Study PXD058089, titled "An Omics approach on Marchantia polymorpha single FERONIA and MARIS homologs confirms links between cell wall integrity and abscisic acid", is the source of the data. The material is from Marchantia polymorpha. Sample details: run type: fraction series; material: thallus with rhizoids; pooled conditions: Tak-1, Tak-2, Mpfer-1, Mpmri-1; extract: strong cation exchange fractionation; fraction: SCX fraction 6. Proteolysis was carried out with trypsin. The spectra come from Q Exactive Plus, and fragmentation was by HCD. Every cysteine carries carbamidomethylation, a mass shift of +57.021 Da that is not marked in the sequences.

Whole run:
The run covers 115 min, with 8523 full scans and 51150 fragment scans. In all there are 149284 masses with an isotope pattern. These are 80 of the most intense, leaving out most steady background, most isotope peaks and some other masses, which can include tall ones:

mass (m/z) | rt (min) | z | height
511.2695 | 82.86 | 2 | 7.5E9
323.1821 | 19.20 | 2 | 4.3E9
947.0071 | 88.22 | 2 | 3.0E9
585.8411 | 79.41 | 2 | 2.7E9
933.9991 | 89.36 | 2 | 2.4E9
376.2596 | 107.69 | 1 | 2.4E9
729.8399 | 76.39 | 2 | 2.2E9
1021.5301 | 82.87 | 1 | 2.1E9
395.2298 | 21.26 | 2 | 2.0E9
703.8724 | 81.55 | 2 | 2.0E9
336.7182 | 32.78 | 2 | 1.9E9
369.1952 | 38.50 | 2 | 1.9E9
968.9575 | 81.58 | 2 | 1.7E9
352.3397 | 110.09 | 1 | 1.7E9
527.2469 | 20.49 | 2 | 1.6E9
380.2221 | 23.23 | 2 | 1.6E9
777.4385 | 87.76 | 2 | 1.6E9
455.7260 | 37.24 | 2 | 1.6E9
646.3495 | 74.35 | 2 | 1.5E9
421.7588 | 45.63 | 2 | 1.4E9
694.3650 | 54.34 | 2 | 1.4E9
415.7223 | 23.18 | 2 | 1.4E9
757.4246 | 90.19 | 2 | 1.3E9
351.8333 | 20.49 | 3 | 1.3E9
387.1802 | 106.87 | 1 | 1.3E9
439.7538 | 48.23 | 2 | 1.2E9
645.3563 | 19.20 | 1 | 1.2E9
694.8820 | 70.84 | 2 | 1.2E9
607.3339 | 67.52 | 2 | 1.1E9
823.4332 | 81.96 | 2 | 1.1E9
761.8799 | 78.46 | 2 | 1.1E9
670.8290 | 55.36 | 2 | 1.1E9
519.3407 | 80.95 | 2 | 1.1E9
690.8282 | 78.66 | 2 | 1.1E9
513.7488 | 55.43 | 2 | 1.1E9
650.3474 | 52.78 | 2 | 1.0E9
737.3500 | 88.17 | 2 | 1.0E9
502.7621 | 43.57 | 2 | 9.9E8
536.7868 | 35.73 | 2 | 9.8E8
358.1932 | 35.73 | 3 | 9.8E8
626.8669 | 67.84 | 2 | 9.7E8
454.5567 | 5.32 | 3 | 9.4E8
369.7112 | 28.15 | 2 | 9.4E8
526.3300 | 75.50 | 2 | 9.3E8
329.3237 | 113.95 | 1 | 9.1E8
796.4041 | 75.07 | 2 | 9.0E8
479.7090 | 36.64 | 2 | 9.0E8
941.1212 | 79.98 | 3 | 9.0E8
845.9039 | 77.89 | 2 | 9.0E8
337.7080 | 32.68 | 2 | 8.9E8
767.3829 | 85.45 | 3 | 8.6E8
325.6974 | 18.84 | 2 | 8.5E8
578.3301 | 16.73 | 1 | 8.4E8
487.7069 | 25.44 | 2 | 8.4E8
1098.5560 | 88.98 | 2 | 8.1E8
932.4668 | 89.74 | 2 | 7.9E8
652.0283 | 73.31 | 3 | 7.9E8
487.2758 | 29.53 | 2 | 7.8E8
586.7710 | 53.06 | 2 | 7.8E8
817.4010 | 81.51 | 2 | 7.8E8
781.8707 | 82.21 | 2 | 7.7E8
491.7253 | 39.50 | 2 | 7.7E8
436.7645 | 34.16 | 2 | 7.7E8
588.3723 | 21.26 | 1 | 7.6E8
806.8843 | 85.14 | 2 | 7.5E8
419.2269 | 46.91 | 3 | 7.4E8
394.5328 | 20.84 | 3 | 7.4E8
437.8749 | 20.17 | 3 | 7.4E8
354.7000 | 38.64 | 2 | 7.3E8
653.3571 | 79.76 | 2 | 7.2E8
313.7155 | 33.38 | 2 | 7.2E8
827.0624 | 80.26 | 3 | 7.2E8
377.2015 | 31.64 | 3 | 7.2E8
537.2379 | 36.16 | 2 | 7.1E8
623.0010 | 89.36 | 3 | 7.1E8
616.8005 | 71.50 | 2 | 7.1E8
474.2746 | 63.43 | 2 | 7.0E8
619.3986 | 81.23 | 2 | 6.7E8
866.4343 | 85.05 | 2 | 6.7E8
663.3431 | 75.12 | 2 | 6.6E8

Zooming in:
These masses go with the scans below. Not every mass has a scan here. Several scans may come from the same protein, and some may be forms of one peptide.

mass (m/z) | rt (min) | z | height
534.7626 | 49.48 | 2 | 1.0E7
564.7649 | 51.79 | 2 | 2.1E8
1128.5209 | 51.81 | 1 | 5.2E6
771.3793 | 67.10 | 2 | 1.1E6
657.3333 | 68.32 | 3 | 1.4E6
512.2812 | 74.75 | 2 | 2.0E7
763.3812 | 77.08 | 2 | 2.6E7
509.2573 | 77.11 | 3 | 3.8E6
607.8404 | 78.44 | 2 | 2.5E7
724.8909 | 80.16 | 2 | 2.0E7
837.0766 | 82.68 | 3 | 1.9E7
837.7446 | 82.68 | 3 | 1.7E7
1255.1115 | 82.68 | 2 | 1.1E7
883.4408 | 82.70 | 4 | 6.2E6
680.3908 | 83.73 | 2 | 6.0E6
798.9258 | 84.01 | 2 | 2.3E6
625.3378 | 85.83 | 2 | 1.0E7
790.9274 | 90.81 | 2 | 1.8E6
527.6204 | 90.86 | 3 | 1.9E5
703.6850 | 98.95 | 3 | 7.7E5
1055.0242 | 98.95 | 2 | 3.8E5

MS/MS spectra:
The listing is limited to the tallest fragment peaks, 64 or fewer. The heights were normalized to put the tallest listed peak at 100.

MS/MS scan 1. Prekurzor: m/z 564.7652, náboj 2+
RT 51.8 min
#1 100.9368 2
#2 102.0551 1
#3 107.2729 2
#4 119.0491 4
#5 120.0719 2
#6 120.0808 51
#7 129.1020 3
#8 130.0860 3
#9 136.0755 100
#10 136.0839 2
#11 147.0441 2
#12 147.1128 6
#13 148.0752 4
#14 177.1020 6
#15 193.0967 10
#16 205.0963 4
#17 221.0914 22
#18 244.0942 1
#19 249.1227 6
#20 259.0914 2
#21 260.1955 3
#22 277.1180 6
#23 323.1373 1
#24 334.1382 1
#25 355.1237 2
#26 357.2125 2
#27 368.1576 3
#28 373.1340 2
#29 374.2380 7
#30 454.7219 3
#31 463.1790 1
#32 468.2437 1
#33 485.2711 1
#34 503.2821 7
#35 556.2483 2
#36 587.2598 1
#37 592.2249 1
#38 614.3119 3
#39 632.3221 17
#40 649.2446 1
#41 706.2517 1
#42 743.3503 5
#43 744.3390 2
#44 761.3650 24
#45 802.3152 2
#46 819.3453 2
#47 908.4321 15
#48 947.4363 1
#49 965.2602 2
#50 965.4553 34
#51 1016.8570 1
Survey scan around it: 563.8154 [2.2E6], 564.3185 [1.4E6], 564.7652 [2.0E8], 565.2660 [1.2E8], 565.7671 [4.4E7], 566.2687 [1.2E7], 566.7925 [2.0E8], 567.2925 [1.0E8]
Proposed peptides:
1. YGFEEENIK (confident)
From: Peptidase C14 caspase domain-containing protein (AXG93_237s1000, A0A176VKF0)
Peak assignments: E immonium = 102.0551, F immonium = 120.0808, y1-H2O = 129.1020, y1-NH3 = 130.0860, Y immonium = 136.0755, y1 = 147.1128, int(GF-CO) = 177.1020, a2 = 193.0967, int(GF) = 205.0963, b2 = 221.0914, int(EN) = 244.0942, int(FE-CO) = 249.1227, int(EE) = 259.0914, y2 = 260.1955, int(FE) = 277.1180, int(GFE) = 334.1382, int(EEN-H2O) = 355.1237, y3-NH3 = 357.2125, b3 = 368.1576, int(EEN) = 373.1340, y3 = 374.2380, y7²⁺ = 454.7219, int(GFEE) = 463.1790, y4-H2O = 485.2711, y4 = 503.2821, parent-NH3²⁺ = 556.2483, y5-H2O = 614.3119, y5 = 632.3221, y6-H2O = 743.3503, y6-NH3 = 744.3390, y6 = 761.3650, y7 = 908.4321, y8-H2O = 947.4363, y8 = 965.4553

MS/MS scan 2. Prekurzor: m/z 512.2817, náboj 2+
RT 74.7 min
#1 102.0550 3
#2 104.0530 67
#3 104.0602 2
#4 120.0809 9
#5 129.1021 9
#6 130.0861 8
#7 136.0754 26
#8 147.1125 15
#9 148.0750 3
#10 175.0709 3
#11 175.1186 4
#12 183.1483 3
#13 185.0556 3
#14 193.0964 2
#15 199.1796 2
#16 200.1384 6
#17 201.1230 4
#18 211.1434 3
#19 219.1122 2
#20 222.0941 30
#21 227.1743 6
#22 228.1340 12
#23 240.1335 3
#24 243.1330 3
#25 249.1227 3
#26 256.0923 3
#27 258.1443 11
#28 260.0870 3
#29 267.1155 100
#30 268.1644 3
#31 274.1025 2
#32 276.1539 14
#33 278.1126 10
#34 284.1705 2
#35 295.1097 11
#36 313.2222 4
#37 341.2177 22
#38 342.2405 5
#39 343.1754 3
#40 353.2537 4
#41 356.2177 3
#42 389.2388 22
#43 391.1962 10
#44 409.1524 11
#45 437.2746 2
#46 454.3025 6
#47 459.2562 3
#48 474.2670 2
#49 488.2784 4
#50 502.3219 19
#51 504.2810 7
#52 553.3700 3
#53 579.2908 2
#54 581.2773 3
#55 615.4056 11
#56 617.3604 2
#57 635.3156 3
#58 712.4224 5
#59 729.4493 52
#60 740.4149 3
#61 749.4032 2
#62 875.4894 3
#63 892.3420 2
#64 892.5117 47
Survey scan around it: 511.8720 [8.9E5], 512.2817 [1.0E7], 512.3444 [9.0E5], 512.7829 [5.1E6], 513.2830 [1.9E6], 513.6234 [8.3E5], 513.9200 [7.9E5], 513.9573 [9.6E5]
Proposed peptides:
1. MYNLLLEK (confident)
From: Peptidase C14 caspase domain-containing protein (AXG93_237s1000, A0A176VKF0)
Peak assignments: E immonium = 102.0550, M immonium = 104.0530, y1-H2O = 129.1021, y1-NH3 = 130.0861, Y immonium = 136.0754, y1 = 147.1125, int(LL-CO) = 199.1796, int(NL-CO) = 200.1384, int(LL) = 227.1743, int(NL) = 228.1340, int(LE) = 243.1330, y2-H2O = 258.1443, a2 = 267.1155, y2 = 276.1539, int(YN) = 278.1126, b2 = 295.1097, int(NLL) = 341.2177, int(LLE) = 356.2177, y3 = 389.2388, int(YNL) = 391.1962, b3 = 409.1524, int(NLLL) = 454.3025, y4 = 502.3219, int(YNLL) = 504.2810, y5 = 615.4056, b5 = 635.3156, y6-NH3 = 712.4224, y6 = 729.4493, y7-NH3 = 875.4894, y7 = 892.5117

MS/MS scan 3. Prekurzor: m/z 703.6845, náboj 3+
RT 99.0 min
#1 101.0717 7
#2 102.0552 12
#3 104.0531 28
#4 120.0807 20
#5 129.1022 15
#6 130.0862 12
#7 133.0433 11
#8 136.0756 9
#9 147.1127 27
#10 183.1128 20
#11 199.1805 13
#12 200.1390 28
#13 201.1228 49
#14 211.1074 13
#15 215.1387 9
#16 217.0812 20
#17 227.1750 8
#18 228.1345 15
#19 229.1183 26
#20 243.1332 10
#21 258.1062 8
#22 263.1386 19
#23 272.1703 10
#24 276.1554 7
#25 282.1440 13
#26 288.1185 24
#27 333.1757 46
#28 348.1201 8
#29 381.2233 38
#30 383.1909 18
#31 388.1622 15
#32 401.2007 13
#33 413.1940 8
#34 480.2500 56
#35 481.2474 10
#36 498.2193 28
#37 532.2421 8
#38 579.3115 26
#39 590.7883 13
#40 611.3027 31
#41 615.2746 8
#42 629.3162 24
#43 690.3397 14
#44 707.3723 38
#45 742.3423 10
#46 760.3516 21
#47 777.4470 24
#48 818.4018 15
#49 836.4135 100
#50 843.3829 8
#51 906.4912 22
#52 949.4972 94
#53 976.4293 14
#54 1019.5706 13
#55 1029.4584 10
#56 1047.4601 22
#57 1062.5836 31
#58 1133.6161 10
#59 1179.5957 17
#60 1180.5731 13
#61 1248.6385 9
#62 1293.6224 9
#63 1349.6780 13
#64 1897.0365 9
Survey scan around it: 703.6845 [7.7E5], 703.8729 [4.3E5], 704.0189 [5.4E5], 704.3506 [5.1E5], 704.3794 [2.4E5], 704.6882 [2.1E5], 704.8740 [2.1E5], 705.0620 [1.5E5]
Proposed peptides:
1. EVATDLMTDALLEQVFGEK (confident)
From: Coiled-coil domain-containing protein 47 (AXG93_4421s1320, A0A176WFX9)
Peak assignments: Q immonium = 101.0717, a1 = 102.0552, M immonium = 104.0531, F immonium = 120.0807, y1-H2O = 129.1022, y1-NH3 = 130.0862, y1 = 147.1127, int(LL-CO) = 199.1805, a2 = 201.1228, b2-H2O = 211.1074, int(LE-CO) = 215.1387, int(TD) = 217.0812, int(LL) = 227.1750, b2 = 229.1183, int(LE) = 243.1332, int(EQ) = 258.1062, y2 = 276.1554, b3-H2O = 282.1440, int(ATD) = 288.1185, y3 = 333.1757, int(MTD) = 348.1201, b4-H2O = 383.1909, b4 = 401.2007, y4 = 480.2500, b5-H2O = 498.2193, y5 = 579.3115, b6-H2O = 611.3027, b6 = 629.3162, y6-NH3 = 690.3397, y6 = 707.3723, b7-H2O = 742.3423, b7 = 760.3516, y7-H2O = 818.4018, y7 = 836.4135, b8-H2O = 843.3829, y8 = 949.4972, b9 = 976.4293, b10-H2O = 1029.4584, b10 = 1047.4601, y9 = 1062.5836, y10 = 1133.6161, y11 = 1248.6385, y12 = 1349.6780
Apparently also in the isolation window: NLCLEPTSFVVK, charge 2, m/z 703.87; its peaks: b2 = 228.1345, b3 = 388.1622, y7 = 777.4470, y8 = 906.4912, y9 = 1019.5706

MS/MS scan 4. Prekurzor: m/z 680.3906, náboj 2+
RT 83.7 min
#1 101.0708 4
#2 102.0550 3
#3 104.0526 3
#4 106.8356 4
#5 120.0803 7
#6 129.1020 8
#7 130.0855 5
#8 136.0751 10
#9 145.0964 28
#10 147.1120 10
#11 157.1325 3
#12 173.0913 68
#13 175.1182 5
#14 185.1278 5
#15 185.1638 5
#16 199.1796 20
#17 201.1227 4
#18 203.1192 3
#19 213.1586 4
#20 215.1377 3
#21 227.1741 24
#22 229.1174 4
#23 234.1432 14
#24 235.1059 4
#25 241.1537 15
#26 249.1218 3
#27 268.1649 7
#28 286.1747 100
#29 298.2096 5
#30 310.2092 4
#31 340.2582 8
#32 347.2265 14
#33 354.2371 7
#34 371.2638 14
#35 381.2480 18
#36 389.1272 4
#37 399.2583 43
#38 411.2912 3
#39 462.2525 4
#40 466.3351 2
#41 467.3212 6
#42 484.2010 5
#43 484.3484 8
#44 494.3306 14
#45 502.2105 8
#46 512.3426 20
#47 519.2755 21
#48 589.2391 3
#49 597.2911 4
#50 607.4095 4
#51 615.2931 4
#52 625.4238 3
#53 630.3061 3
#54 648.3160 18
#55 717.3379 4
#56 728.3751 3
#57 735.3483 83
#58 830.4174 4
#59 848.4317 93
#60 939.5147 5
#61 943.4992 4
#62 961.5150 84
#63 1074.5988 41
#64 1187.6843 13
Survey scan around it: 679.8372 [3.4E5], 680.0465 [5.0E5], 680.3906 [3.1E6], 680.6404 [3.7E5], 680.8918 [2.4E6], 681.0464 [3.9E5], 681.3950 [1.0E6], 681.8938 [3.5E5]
Proposed peptides:
1. TALLLLSEGDLSK (confident)
From: Uncharacterized protein (AXG93_4620s1150, A0A176VY70)
Peak assignments: E immonium = 102.0550, y1-H2O = 129.1020, y1-NH3 = 130.0855, a2 = 145.0964, y1 = 147.1120, int(AL-CO) = 157.1325, b2 = 173.0913, int(AL) = 185.1278, int(LL-CO) = 199.1796, int(LS) = 201.1227, int(LL) = 227.1741, int(DL) = 229.1174, y2 = 234.1432, b3-H2O = 268.1649, b3 = 286.1747, int(ALL) = 298.2096, int(LLL) = 340.2582, y3 = 347.2265, a4 = 371.2638, b4-H2O = 381.2480, int(SEGD) = 389.1272, b4 = 399.2583, int(ALLL) = 411.2912, y4 = 462.2525, a5 = 484.3484, b5-H2O = 494.3306, b5 = 512.3426, y5 = 519.2755, b6-H2O = 607.4095, b6 = 625.4238, y6-H2O = 630.3061, y6 = 648.3160, y7-H2O = 717.3379, y7 = 735.3483, y8-H2O = 830.4174, y8 = 848.4317, y9-H2O = 943.4992, y9 = 961.5150, y10 = 1074.5988, y11 = 1187.6843

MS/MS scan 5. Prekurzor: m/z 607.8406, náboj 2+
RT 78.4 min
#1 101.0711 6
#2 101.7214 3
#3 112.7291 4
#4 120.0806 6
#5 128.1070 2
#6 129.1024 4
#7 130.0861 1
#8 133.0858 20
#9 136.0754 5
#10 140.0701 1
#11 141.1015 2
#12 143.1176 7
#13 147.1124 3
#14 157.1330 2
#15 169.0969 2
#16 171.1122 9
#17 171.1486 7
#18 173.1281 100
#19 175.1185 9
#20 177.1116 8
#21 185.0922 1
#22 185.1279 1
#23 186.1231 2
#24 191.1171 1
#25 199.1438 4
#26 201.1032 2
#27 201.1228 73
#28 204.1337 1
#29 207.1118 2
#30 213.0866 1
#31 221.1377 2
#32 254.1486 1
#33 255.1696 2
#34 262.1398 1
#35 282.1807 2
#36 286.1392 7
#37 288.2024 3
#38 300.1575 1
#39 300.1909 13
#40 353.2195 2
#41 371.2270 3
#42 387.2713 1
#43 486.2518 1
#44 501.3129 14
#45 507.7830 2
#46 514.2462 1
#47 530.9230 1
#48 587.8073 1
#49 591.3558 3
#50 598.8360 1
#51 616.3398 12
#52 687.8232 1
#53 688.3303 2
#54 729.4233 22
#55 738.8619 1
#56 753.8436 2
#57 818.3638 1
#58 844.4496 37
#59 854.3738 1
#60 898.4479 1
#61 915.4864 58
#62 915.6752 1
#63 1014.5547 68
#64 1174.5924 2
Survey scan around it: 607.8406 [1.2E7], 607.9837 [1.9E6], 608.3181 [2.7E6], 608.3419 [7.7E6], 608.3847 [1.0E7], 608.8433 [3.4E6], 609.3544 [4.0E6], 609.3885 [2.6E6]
Proposed peptides:
1. TVVADLDNVIR (confident)
From: Translin (AXG93_412s1240, A0A176VQJ3)
Peak assignments: int(VA-CO) = 143.1176, int(VA) = 171.1122, int(VV-CO) = 171.1486, a2 = 173.1281, y1 = 175.1185, int(VV) = 199.1438, b2 = 201.1228, b3-H2O = 282.1807, int(VAD) = 286.1392, y2 = 288.2024, y5-NH3²⁺ = 300.1575, b3 = 300.1909, b4-H2O = 353.2195, b4 = 371.2270, y3 = 387.2713, b5 = 486.2518, y4 = 501.3129, y9²⁺ = 507.7830, parent-H2O²⁺ = 598.8360, y5 = 616.3398, y6 = 729.4233, y7 = 844.4496, y8 = 915.4864, y9 = 1014.5547

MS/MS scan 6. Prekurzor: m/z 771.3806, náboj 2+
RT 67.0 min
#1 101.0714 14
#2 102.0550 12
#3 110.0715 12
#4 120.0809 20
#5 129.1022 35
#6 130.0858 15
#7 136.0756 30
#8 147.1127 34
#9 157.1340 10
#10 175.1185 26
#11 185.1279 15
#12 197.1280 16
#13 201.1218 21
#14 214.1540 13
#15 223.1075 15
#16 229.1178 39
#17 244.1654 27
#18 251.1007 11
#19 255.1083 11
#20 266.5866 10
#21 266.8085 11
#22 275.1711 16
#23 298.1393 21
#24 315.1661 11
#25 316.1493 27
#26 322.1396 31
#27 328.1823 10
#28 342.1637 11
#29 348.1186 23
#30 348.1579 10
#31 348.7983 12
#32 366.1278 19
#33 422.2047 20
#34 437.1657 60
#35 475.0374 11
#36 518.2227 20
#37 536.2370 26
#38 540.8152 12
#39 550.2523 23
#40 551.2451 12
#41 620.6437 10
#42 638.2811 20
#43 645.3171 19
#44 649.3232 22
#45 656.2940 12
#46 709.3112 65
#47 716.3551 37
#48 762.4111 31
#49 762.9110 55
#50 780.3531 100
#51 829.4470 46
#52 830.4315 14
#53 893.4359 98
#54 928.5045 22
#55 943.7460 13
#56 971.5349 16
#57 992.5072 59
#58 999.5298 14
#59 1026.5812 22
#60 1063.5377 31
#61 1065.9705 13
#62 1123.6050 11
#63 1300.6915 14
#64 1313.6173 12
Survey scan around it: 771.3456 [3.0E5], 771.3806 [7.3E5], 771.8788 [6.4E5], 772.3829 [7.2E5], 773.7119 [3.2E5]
Proposed peptides:
1. IDSYAVLAASEM(+15.99)QK (confident)
From: Carboxypeptidase (AXG93_4875s1090, A0A176WML6)
Peak assignments: Q immonium = 101.0714, E immonium = 102.0550, y1-H2O = 129.1022, y1-NH3 = 130.0858, Y immonium = 136.0756, y1 = 147.1127, int(LA-CO) = 157.1340, int(LA) = 185.1279, a2 = 201.1218, int(SY-CO) = 223.1075, b2 = 229.1178, int(SY) = 251.1007, y2 = 275.1711, b3-H2O = 298.1393, b3 = 316.1493, int(SYA) = 322.1396, int(DSY-H2O) = 348.1186, int(DSY) = 366.1278, y3 = 422.2047, int(DSYA) = 437.1657, b5 = 550.2523, y4 = 551.2451, y5 = 638.2811, y6-CH4SO = 645.3171, b6 = 649.3232, y6 = 709.3112, y7-CH4SO = 716.3551, b7 = 762.4111, y7 = 780.3531, y8 = 893.4359, y9-CH4SO = 928.5045, y9 = 992.5072, y10 = 1063.5377

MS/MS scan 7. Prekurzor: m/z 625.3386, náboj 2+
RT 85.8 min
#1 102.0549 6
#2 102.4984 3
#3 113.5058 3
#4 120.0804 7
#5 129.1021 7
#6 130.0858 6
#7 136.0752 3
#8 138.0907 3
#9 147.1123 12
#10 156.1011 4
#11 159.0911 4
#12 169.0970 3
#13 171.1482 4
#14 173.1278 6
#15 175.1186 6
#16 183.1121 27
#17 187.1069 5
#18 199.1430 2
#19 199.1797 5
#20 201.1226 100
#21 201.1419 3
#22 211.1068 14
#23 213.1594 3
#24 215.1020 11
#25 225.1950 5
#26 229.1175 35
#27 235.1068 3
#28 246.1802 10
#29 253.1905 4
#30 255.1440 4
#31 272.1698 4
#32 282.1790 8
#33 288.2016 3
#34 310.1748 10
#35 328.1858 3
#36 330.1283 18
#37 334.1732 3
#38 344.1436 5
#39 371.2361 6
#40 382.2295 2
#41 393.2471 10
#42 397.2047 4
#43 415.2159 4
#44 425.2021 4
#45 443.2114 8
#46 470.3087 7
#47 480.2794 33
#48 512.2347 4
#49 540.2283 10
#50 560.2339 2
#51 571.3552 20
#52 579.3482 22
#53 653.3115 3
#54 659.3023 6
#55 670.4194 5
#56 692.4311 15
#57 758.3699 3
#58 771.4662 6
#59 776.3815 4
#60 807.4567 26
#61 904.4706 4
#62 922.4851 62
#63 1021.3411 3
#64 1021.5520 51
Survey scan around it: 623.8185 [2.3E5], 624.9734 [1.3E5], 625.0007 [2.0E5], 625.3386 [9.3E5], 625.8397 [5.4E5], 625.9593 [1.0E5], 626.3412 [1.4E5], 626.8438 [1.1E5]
Proposed peptides:
1. EVVDDLVSFVK (confident)
From: Carboxypeptidase (AXG93_4875s1090, A0A176WML6)
Peak assignments: a1 = 102.0549, F immonium = 120.0804, y1-H2O = 129.1021, y1-NH3 = 130.0858, y1 = 147.1123, int(VS-H2O) = 169.0970, int(VV-CO) = 171.1482, int(VS) = 187.1069, int(VV) = 199.1430, a2 = 201.1226, b2-H2O = 211.1068, int(LV) = 213.1594, int(VD) = 215.1020, b2 = 229.1175, int(SF) = 235.1068, y2 = 246.1802, b3-H2O = 310.1748, b3 = 328.1858, int(VDD) = 330.1283, int(VSF) = 334.1732, int(DDL) = 344.1436, y3 = 393.2471, a4 = 415.2159, b4-H2O = 425.2021, b4 = 443.2114, y4 = 480.2794, b5-H2O = 540.2283, y5 = 579.3482, b6-H2O = 653.3115, y6 = 692.4311, y7 = 807.4567, y8-H2O = 904.4706, y8 = 922.4851, y9 = 1021.5520

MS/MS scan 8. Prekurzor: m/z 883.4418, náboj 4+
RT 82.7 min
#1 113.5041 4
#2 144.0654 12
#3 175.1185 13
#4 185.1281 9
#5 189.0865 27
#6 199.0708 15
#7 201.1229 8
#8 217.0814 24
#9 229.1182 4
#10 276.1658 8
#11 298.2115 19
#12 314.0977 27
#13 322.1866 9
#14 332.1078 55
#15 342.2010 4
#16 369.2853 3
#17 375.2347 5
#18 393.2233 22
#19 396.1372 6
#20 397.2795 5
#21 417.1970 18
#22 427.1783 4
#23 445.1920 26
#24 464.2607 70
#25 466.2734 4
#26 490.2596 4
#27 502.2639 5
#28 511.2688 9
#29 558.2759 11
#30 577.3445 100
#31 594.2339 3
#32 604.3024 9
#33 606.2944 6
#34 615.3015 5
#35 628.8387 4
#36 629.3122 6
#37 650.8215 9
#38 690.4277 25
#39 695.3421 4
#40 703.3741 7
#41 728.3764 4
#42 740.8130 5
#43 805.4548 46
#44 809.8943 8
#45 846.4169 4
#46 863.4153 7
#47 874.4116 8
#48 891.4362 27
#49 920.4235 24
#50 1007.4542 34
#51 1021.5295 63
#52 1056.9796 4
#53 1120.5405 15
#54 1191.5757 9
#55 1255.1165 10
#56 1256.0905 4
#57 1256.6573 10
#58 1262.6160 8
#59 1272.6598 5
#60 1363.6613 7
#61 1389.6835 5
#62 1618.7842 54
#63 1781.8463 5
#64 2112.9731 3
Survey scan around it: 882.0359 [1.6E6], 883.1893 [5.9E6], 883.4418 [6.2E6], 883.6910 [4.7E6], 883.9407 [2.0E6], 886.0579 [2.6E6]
Proposed peptides:
1. ALLVGCNYPGTTAALSGCVNDVTRM(+15.99)YNLLLEK isolated at M+1 (possible)
2. ALLVGCNYPGTTAALSGCVN(+0.98)DVTRM(+15.99)YNLLLEK (unlikely)
3. ALLVGCNYPGTTAALSGCVNDVTRM(+15.99)YN(+0.98)LLLEK (unlikely)
Deamidation and a 13C precursor both add about 1 Da.
From: Peptidase C14 caspase domain-containing protein (AXG93_237s1000, A0A176VKF0), if the peptide is right
Peak assignments (top candidate): b2 = 185.1281, b3 = 298.2115, a4 = 369.2853, b4 = 397.2795, y8-H2O²⁺ = 511.2688, b7 = 728.3764, b8-NH3 = 874.4116, b8 = 891.4362, y8-H2O = 1021.5295, y23-H2O²⁺ = 1262.6160, b14 = 1389.6835, b30-H2O²⁺ = 1618.7842

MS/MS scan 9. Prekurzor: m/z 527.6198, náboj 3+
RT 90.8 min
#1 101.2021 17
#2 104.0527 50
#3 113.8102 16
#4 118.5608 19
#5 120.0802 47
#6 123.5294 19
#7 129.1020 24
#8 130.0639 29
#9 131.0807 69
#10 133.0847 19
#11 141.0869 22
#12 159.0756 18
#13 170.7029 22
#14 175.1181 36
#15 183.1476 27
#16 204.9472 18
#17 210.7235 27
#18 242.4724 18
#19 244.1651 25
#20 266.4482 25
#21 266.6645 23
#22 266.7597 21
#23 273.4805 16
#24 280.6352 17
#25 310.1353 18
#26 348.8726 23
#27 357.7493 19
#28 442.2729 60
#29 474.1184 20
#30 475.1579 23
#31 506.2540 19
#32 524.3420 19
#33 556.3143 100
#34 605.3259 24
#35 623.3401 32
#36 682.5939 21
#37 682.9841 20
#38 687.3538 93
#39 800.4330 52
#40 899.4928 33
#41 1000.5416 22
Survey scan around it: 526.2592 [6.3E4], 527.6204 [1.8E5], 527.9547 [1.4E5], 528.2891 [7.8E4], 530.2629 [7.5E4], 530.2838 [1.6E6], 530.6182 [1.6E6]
Proposed peptides:
1. SAPDPLTVIMNGPIR (confident)
From: Carboxypeptidase (AXG93_4875s1090, A0A176WML6)
Peak assignments: M immonium = 104.0527, a2 = 131.0807, b2 = 159.0756, y1 = 175.1181, int(PDP) = 310.1353, y4 = 442.2729, int(PLTVI) = 524.3420, y5 = 556.3143, y6 = 687.3538, y7 = 800.4330, y8 = 899.4928, y9 = 1000.5416

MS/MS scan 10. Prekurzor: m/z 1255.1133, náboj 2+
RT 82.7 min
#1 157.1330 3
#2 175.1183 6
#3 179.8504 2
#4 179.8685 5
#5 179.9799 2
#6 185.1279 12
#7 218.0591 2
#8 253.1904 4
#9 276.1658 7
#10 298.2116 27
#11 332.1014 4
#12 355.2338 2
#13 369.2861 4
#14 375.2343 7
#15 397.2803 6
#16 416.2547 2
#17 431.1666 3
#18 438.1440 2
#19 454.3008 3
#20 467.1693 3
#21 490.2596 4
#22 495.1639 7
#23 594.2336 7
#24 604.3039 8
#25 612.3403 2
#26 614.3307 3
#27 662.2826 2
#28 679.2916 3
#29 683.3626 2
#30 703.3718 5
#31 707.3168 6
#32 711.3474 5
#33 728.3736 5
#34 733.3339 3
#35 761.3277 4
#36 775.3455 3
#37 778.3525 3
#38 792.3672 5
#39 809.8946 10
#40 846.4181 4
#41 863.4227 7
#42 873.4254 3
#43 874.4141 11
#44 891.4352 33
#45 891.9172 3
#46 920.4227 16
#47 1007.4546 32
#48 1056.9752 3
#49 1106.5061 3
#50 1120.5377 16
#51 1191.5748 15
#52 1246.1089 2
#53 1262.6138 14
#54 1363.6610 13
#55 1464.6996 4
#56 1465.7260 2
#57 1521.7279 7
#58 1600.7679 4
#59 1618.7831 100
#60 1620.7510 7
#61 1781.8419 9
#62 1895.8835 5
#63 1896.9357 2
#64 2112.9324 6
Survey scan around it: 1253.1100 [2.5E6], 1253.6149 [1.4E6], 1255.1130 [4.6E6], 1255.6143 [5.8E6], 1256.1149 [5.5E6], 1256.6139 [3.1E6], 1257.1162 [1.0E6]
Proposed peptides:
1. ALLVGCNYPGTTAALSGCVNDVTR (confident)
From: Peptidase C14 caspase domain-containing protein (AXG93_237s1000, A0A176VKF0)
Peak assignments: a2 = 157.1330, y1 = 175.1183, b2 = 185.1279, int(GC) = 218.0591, y2 = 276.1658, b3 = 298.2116, int(GCN) = 332.1014, a4 = 369.2861, y3 = 375.2343, b4 = 397.2803, int(VGCN) = 431.1666, int(CNY) = 438.1440, b5 = 454.3008, y4 = 490.2596, int(GCNY) = 495.1639, y5 = 604.3039, b6 = 614.3307, y6 = 703.3718, b7-NH3 = 711.3474, b7 = 728.3736, y16²⁺ = 809.8946, b8-H2O = 873.4254, b8-NH3 = 874.4141, b8 = 891.4352, y8 = 920.4227, y9 = 1007.4546, y20²⁺ = 1056.9752, y21²⁺ = 1106.5061, y10 = 1120.5377, y11 = 1191.5748, parent-H2O²⁺ = 1246.1089, y12 = 1262.6138, y13 = 1363.6610, y14 = 1464.6996, y15 = 1521.7279, y16-H2O = 1600.7679, y16 = 1618.7831, y17 = 1781.8419, y18 = 1895.8835, y20 = 2112.9324

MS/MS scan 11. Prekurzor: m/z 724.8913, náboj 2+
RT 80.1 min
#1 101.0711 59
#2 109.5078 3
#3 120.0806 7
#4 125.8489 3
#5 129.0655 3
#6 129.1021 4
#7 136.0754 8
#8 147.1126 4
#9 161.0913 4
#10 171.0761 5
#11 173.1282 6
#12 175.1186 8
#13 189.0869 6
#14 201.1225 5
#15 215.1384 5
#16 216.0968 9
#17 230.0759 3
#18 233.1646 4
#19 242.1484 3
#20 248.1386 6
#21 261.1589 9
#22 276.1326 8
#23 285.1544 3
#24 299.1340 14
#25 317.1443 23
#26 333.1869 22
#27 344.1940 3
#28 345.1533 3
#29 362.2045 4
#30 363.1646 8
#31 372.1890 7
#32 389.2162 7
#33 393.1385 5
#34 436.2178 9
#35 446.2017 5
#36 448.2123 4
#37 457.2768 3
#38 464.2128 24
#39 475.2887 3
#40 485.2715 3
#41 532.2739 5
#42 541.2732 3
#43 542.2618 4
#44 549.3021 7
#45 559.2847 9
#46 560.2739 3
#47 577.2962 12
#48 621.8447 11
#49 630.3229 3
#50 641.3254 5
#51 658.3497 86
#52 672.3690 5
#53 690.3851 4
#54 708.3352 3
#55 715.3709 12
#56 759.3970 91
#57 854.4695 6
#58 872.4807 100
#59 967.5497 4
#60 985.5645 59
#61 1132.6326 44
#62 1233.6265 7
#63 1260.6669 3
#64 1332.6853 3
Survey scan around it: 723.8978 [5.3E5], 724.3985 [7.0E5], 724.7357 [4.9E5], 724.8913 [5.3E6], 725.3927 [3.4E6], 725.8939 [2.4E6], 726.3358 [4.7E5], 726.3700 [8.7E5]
Proposed peptides:
1. TSQFLLTPIDASR (confident)
From: Uncharacterized protein (AXG93_4620s1150, A0A176VY70)
Peak assignments: Q immonium = 101.0711, F immonium = 120.0806, a2 = 161.0913, b2-H2O = 171.0761, y1 = 175.1186, b2 = 189.0869, int(LT) = 215.1384, int(SQ) = 216.0968, int(FL-CO) = 233.1646, int(QF-CO) = 248.1386, int(FL) = 261.1589, int(QF) = 276.1326, b3-H2O = 299.1340, b3 = 317.1443, y3 = 333.1869, int(SQF-H2O) = 345.1533, int(SQF) = 363.1646, int(QFL) = 389.2162, a4 = 436.2178, b4-H2O = 446.2017, y4 = 448.2123, b4 = 464.2128, int(FLLT) = 475.2887, a5 = 549.3021, b5-H2O = 559.2847, b5-NH3 = 560.2739, b5 = 577.2962, y11-H2O²⁺ = 621.8447, y6-NH3 = 641.3254, y6 = 658.3497, b6-H2O = 672.3690, b6 = 690.3851, y7 = 759.3970, y8-H2O = 854.4695, y8 = 872.4807, y9-H2O = 967.5497, y9 = 985.5645, y10 = 1132.6326

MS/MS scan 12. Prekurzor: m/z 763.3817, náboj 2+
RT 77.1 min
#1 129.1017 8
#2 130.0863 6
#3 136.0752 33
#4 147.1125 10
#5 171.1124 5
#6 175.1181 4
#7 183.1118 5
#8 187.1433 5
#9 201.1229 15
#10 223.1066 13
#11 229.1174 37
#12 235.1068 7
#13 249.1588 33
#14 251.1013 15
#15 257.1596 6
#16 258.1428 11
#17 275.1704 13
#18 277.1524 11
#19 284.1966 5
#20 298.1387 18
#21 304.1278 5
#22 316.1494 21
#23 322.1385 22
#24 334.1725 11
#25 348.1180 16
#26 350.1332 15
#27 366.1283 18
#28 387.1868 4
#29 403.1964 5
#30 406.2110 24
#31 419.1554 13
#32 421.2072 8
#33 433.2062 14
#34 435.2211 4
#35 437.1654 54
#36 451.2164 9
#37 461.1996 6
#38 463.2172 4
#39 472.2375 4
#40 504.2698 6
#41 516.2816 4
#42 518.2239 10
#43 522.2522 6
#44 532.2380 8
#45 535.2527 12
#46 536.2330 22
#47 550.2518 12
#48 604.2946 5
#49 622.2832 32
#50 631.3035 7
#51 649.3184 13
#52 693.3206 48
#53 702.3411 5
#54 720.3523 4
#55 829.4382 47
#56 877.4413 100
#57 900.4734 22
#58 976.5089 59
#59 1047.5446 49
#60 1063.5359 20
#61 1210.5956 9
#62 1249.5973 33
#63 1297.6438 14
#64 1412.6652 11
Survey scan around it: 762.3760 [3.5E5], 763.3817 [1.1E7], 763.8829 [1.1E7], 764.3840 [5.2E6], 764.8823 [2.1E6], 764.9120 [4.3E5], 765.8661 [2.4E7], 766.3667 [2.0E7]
Relative to scan 6, the neutral mass is about 16.00 Da lighter. The peaks in common include that scan's b2, b3, b5, b6, y1 and y2. Moved by the same mass: scan 6's y3 to 406.2110, y4 to 535.2527, y5 to 622.2832, y6 to 693.3206, y8 to 877.4413.
Proposed peptides:
1. IDSYAVLAASEMQK (confident)
From: Carboxypeptidase (AXG93_4875s1090, A0A176WML6)
Peak assignments: y1-H2O = 129.1017, y1-NH3 = 130.0863, Y immonium = 136.0752, y1 = 147.1125, int(AV) = 171.1124, a2 = 201.1229, int(SY-CO) = 223.1066, b2 = 229.1174, int(YA) = 235.1068, int(SY) = 251.1013, y2-H2O = 257.1596, y2-NH3 = 258.1428, y2 = 275.1704, int(AVL) = 284.1966, b3-H2O = 298.1387, int(SYA-H2O) = 304.1278, b3 = 316.1494, int(SYA) = 322.1385, int(YAV) = 334.1725, int(DSY-H2O) = 348.1180, int(DSY) = 366.1283, y3 = 406.2110, int(ASEM) = 419.1554, int(SYAV) = 421.2072, int(DSYA) = 437.1654, b4-H2O = 461.1996, y4-NH3 = 518.2239, a5 = 522.2522, b5-H2O = 532.2380, y4 = 535.2527, b5 = 550.2518, y5 = 622.2832, b6-H2O = 631.3035, b6 = 649.3184, y6 = 693.3206, y8 = 877.4413, y9 = 976.5089, y10 = 1047.5446, y12 = 1297.6438, y13 = 1412.6652

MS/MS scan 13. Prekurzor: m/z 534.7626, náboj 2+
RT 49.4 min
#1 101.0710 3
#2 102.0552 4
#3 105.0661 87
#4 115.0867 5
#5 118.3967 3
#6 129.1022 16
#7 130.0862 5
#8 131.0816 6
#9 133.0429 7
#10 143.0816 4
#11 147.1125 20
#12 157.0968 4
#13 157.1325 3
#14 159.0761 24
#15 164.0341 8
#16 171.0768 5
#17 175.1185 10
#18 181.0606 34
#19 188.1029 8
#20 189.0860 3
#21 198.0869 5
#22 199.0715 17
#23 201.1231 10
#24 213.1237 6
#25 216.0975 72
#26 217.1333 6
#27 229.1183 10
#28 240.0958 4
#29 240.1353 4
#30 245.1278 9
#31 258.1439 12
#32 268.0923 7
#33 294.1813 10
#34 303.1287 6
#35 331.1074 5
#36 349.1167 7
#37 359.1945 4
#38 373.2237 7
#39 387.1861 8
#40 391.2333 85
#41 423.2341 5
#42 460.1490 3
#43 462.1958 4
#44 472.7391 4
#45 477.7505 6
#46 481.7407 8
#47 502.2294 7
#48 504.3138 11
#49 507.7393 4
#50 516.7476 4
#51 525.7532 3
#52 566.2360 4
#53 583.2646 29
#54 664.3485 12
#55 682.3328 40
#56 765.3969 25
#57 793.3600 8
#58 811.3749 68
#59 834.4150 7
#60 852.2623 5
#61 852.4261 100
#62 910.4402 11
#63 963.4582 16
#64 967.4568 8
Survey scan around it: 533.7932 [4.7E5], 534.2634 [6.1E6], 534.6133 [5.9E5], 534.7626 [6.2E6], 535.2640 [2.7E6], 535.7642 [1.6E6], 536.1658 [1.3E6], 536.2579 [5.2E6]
Proposed peptides:
1. TGVEVCTFR (confident)
From: Uncharacterized protein (AXG93_4620s1150, A0A176VY70)
Peak assignments: E immonium = 102.0552, a2 = 131.0816, C(cam) immonium = 133.0429, b2 = 159.0761, y1 = 175.1185, b3-H2O = 240.1353, b3 = 258.1439, a4 = 359.1945, b4 = 387.1861, y3 = 423.2341, parent-H2O²⁺ = 525.7532, y4-NH3 = 566.2360, y4 = 583.2646, y5 = 682.3328, y6-H2O = 793.3600, y6 = 811.3749, y7 = 910.4402, y8 = 967.4568
Apparently also in the isolation window: SQSTCLPFK, charge 2, m/z 534.26; its peaks: y1 = 147.1125, b2 = 216.0975, y2 = 294.1813, b3 = 303.1287, y3 = 391.2333, y4 = 504.3138, y5 = 664.3485, y6 = 765.3969, y7 = 852.4261

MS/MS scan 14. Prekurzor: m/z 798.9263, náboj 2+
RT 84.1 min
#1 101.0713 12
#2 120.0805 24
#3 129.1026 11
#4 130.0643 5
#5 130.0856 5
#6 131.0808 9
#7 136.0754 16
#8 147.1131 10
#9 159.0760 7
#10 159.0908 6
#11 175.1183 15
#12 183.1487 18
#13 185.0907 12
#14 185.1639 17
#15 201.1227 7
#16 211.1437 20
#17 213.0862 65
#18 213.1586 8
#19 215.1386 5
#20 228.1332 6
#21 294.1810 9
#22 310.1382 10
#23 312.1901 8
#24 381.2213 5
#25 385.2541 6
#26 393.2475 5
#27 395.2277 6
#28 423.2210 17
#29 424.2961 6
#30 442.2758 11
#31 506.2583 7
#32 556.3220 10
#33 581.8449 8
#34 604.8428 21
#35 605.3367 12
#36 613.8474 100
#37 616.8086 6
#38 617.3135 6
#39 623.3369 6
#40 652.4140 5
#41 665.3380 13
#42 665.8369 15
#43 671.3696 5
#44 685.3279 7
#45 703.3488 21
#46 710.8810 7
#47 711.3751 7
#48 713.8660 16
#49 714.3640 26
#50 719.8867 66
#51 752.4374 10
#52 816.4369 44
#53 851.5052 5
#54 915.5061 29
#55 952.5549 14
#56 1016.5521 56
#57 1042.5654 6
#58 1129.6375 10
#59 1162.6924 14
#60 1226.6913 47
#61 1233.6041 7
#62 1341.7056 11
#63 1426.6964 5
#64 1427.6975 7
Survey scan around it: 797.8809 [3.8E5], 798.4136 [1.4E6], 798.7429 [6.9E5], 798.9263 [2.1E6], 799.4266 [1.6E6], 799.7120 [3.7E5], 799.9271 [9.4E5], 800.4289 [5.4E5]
Against scan 9, this peptide measures about 16.00 Da heavier. Recurring here: that scan's b2, y1, y4 and y5. Shifted by that mass: scan 9's y6 to 703.3488, y7 to 816.4369, y8 to 915.5061, y9 to 1016.5521.
Proposed peptides:
1. SAPDPLTVIM(+15.99)NGPIR (confident)
From: Carboxypeptidase (AXG93_4875s1090, A0A176WML6)
Peak assignments: a2 = 131.0808, b2 = 159.0760, y1 = 175.1183, int(PL-CO) = 183.1487, int(PD-CO) = 185.0907, int(VI-CO) = 185.1639, int(TV) = 201.1227, int(PL) = 211.1437, int(PD) = 213.0862, int(VI) = 213.1586, int(LT) = 215.1386, a3 = 228.1332, int(PLT-H2O) = 294.1810, int(PDP) = 310.1382, int(PLT) = 312.1901, y3 = 385.2541, int(PDPL) = 423.2210, y4 = 442.2758, y5 = 556.3220, y11-CH4SO²⁺ = 581.8449, y11-H2O²⁺ = 604.8428, y11-NH3²⁺ = 605.3367, y11²⁺ = 613.8474, int(PDPLTV) = 623.3369, y6 = 703.3488, y13-H2O²⁺ = 710.8810, y13-NH3²⁺ = 711.3751, y13²⁺ = 719.8867, y7-CH4SO = 752.4374, y7 = 816.4369, y8-CH4SO = 851.5052, y8 = 915.5061, y9-CH4SO = 952.5549, y9 = 1016.5521, y10 = 1129.6375, y11-CH4SO = 1162.6924, y11 = 1226.6913, y12 = 1341.7056

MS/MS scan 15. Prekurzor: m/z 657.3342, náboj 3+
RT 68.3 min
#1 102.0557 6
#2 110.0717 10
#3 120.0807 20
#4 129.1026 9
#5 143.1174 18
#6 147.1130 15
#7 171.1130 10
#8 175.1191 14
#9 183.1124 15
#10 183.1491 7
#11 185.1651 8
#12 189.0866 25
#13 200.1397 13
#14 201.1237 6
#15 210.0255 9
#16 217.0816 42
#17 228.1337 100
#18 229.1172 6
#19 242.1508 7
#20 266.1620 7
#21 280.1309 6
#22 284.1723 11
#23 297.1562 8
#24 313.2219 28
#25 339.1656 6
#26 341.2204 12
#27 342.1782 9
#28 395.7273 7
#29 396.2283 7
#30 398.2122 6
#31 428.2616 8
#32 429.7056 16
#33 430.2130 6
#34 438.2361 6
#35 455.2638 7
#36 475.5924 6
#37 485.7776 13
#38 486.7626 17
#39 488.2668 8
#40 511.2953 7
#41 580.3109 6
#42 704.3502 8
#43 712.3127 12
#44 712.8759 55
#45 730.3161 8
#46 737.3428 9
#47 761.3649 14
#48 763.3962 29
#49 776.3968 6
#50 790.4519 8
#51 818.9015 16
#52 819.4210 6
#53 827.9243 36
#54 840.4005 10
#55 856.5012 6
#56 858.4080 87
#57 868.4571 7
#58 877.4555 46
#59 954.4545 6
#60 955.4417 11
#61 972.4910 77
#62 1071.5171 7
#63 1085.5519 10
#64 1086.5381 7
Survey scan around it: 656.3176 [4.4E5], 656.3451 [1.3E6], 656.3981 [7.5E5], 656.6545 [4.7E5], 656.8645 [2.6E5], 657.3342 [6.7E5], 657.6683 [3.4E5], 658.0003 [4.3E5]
Proposed peptides:
1. SEVETPLEDDRVPSIQR (probable)
From: GRF-type domain-containing protein (Mp_4g23670, A0AAF6BD21)
Peak assignments: E immonium = 102.0557, y1 = 175.1191, a2 = 189.0866, b2 = 217.0816, y7²⁺ = 428.2616, y8²⁺ = 485.7776, y12²⁺ = 712.8759, y13²⁺ = 763.3962, y14-NH3²⁺ = 819.4210, y14²⁺ = 827.9243, y15-H2O²⁺ = 868.4571, y15²⁺ = 877.4555, y9 = 1085.5519

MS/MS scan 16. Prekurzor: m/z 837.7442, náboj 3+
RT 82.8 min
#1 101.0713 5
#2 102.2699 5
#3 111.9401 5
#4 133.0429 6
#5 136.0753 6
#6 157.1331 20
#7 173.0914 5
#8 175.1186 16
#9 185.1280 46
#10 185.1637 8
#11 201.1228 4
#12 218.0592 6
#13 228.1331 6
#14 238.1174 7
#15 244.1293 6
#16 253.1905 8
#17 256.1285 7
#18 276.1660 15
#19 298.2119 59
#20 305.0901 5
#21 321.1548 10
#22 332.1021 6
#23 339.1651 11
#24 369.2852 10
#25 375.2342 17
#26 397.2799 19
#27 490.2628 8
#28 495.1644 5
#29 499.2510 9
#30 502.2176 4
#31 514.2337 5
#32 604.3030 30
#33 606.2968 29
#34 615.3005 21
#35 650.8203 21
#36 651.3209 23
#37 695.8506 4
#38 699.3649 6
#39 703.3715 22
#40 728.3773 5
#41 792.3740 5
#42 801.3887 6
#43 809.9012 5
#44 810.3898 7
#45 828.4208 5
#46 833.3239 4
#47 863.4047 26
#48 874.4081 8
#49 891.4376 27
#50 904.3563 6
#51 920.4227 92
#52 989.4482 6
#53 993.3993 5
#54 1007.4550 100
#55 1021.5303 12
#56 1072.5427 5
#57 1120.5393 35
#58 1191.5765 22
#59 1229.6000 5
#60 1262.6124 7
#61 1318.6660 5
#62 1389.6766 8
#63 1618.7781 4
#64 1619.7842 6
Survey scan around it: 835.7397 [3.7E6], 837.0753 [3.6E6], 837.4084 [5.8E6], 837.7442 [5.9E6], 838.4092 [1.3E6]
Proposed peptides:
1. ALLVGCNYPGTTAALSGCVNDVTR isolated at M+2 (confident)
From: Peptidase C14 caspase domain-containing protein (AXG93_237s1000, A0A176VKF0)
Peak assignments: C(cam) immonium = 133.0429, Y immonium = 136.0753, a2 = 157.1331, int(TA) = 173.0914, y1 = 175.1186, b2 = 185.1280, int(LS) = 201.1228, int(GC) = 218.0592, int(PGT-H2O) = 238.1174, int(TAA) = 244.1293, int(PGT) = 256.1285, y2 = 276.1660, b3 = 298.2119, int(SGC) = 305.0901, int(GCN) = 332.1021, a4 = 369.2852, y3 = 375.2342, b4 = 397.2799, y4 = 490.2628, int(GCNY) = 495.1644, int(PGTTAA) = 499.2510, y5 = 604.3030, y6 = 703.3715, b7 = 728.3773, y16-NH3²⁺ = 801.3887, y16²⁺ = 809.9012, y7 = 863.4047, b8-NH3 = 874.4081, b8 = 891.4376, y8 = 920.4227, y9-H2O = 989.4482, y9 = 1007.4550, y10 = 1120.5393, y11 = 1191.5765, b12-H2O = 1229.6000, y12 = 1262.6124, b14 = 1389.6766, y16 = 1618.7781, y16 M+1 = 1619.7842

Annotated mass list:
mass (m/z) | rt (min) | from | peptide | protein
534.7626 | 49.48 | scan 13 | TGVEVCTFR | Uncharacterized protein (A0A176VY70)
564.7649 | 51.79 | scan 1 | YGFEEENIK | Peptidase C14 caspase domain-containing protein (A0A176VKF0)
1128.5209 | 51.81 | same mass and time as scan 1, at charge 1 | YGFEEENIK | Peptidase C14 caspase domain-containing protein (A0A176VKF0)
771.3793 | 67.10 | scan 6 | IDSYAVLAASEM(+15.99)QK | Carboxypeptidase (A0A176WML6)
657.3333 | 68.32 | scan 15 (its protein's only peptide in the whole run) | SEVETPLEDDRVPSIQR | GRF-type domain-containing protein (A0AAF6BD21) (rests on one peptide)
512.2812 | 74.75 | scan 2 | MYNLLLEK | Peptidase C14 caspase domain-containing protein (A0A176VKF0)
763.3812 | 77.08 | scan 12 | IDSYAVLAASEMQK | Carboxypeptidase (A0A176WML6)
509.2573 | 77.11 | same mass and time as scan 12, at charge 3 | IDSYAVLAASEMQK | Carboxypeptidase (A0A176WML6)
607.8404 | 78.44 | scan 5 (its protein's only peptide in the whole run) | TVVADLDNVIR | Translin (A0A176VQJ3) (rests on one peptide)
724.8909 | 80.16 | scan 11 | TSQFLLTPIDASR | Uncharacterized protein (A0A176VY70)
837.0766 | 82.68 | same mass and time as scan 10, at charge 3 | ALLVGCNYPGTTAALSGCVNDVTR | Peptidase C14 caspase domain-containing protein (A0A176VKF0)
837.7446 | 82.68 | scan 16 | ALLVGCNYPGTTAALSGCVNDVTR isolated at M+2 | Peptidase C14 caspase domain-containing protein (A0A176VKF0)
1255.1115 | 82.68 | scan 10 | ALLVGCNYPGTTAALSGCVNDVTR | Peptidase C14 caspase domain-containing protein (A0A176VKF0)
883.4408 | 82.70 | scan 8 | ALLVGCNYPGTTAALSGCVNDVTRM(+15.99)YNLLLEK isolated at M+1 (only a guess) | Peptidase C14 caspase domain-containing protein (A0A176VKF0), if the peptide is right
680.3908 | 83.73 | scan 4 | TALLLLSEGDLSK | Uncharacterized protein (A0A176VY70)
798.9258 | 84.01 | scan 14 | SAPDPLTVIM(+15.99)NGPIR | Carboxypeptidase (A0A176WML6)
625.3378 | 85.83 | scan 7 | EVVDDLVSFVK | Carboxypeptidase (A0A176WML6)
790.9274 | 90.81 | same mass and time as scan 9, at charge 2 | SAPDPLTVIMNGPIR | Carboxypeptidase (A0A176WML6)
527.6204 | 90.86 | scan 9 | SAPDPLTVIMNGPIR | Carboxypeptidase (A0A176WML6)
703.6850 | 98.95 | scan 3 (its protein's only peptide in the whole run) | EVATDLMTDALLEQVFGEK | Coiled-coil domain-containing protein 47 (A0A176WFX9) (rests on one peptide)
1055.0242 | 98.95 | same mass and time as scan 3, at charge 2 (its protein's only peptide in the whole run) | EVATDLMTDALLEQVFGEK | Coiled-coil domain-containing protein 47 (A0A176WFX9) (rests on one peptide)

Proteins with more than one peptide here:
- Scans 1, 2, 10 and 16: 3 peptides of Peptidase C14 caspase domain-containing protein (AXG93_237s1000, A0A176VKF0). These scans cover residues 5-45 of its 389 residues. Scan 8 may belong here too.
- Scans 4, 11 and 13: 3 peptides of Uncharacterized protein (AXG93_4620s1150, A0A176VY70). These scans cover residues 97-109, 114-126 and 158-166 of its 247 residues.
- Scans 6, 7, 9, 12 and 14: 3 peptides of Carboxypeptidase (AXG93_4875s1090, A0A176WML6). These scans cover residues 170-180, 261-274 and 329-343 of its 501 residues.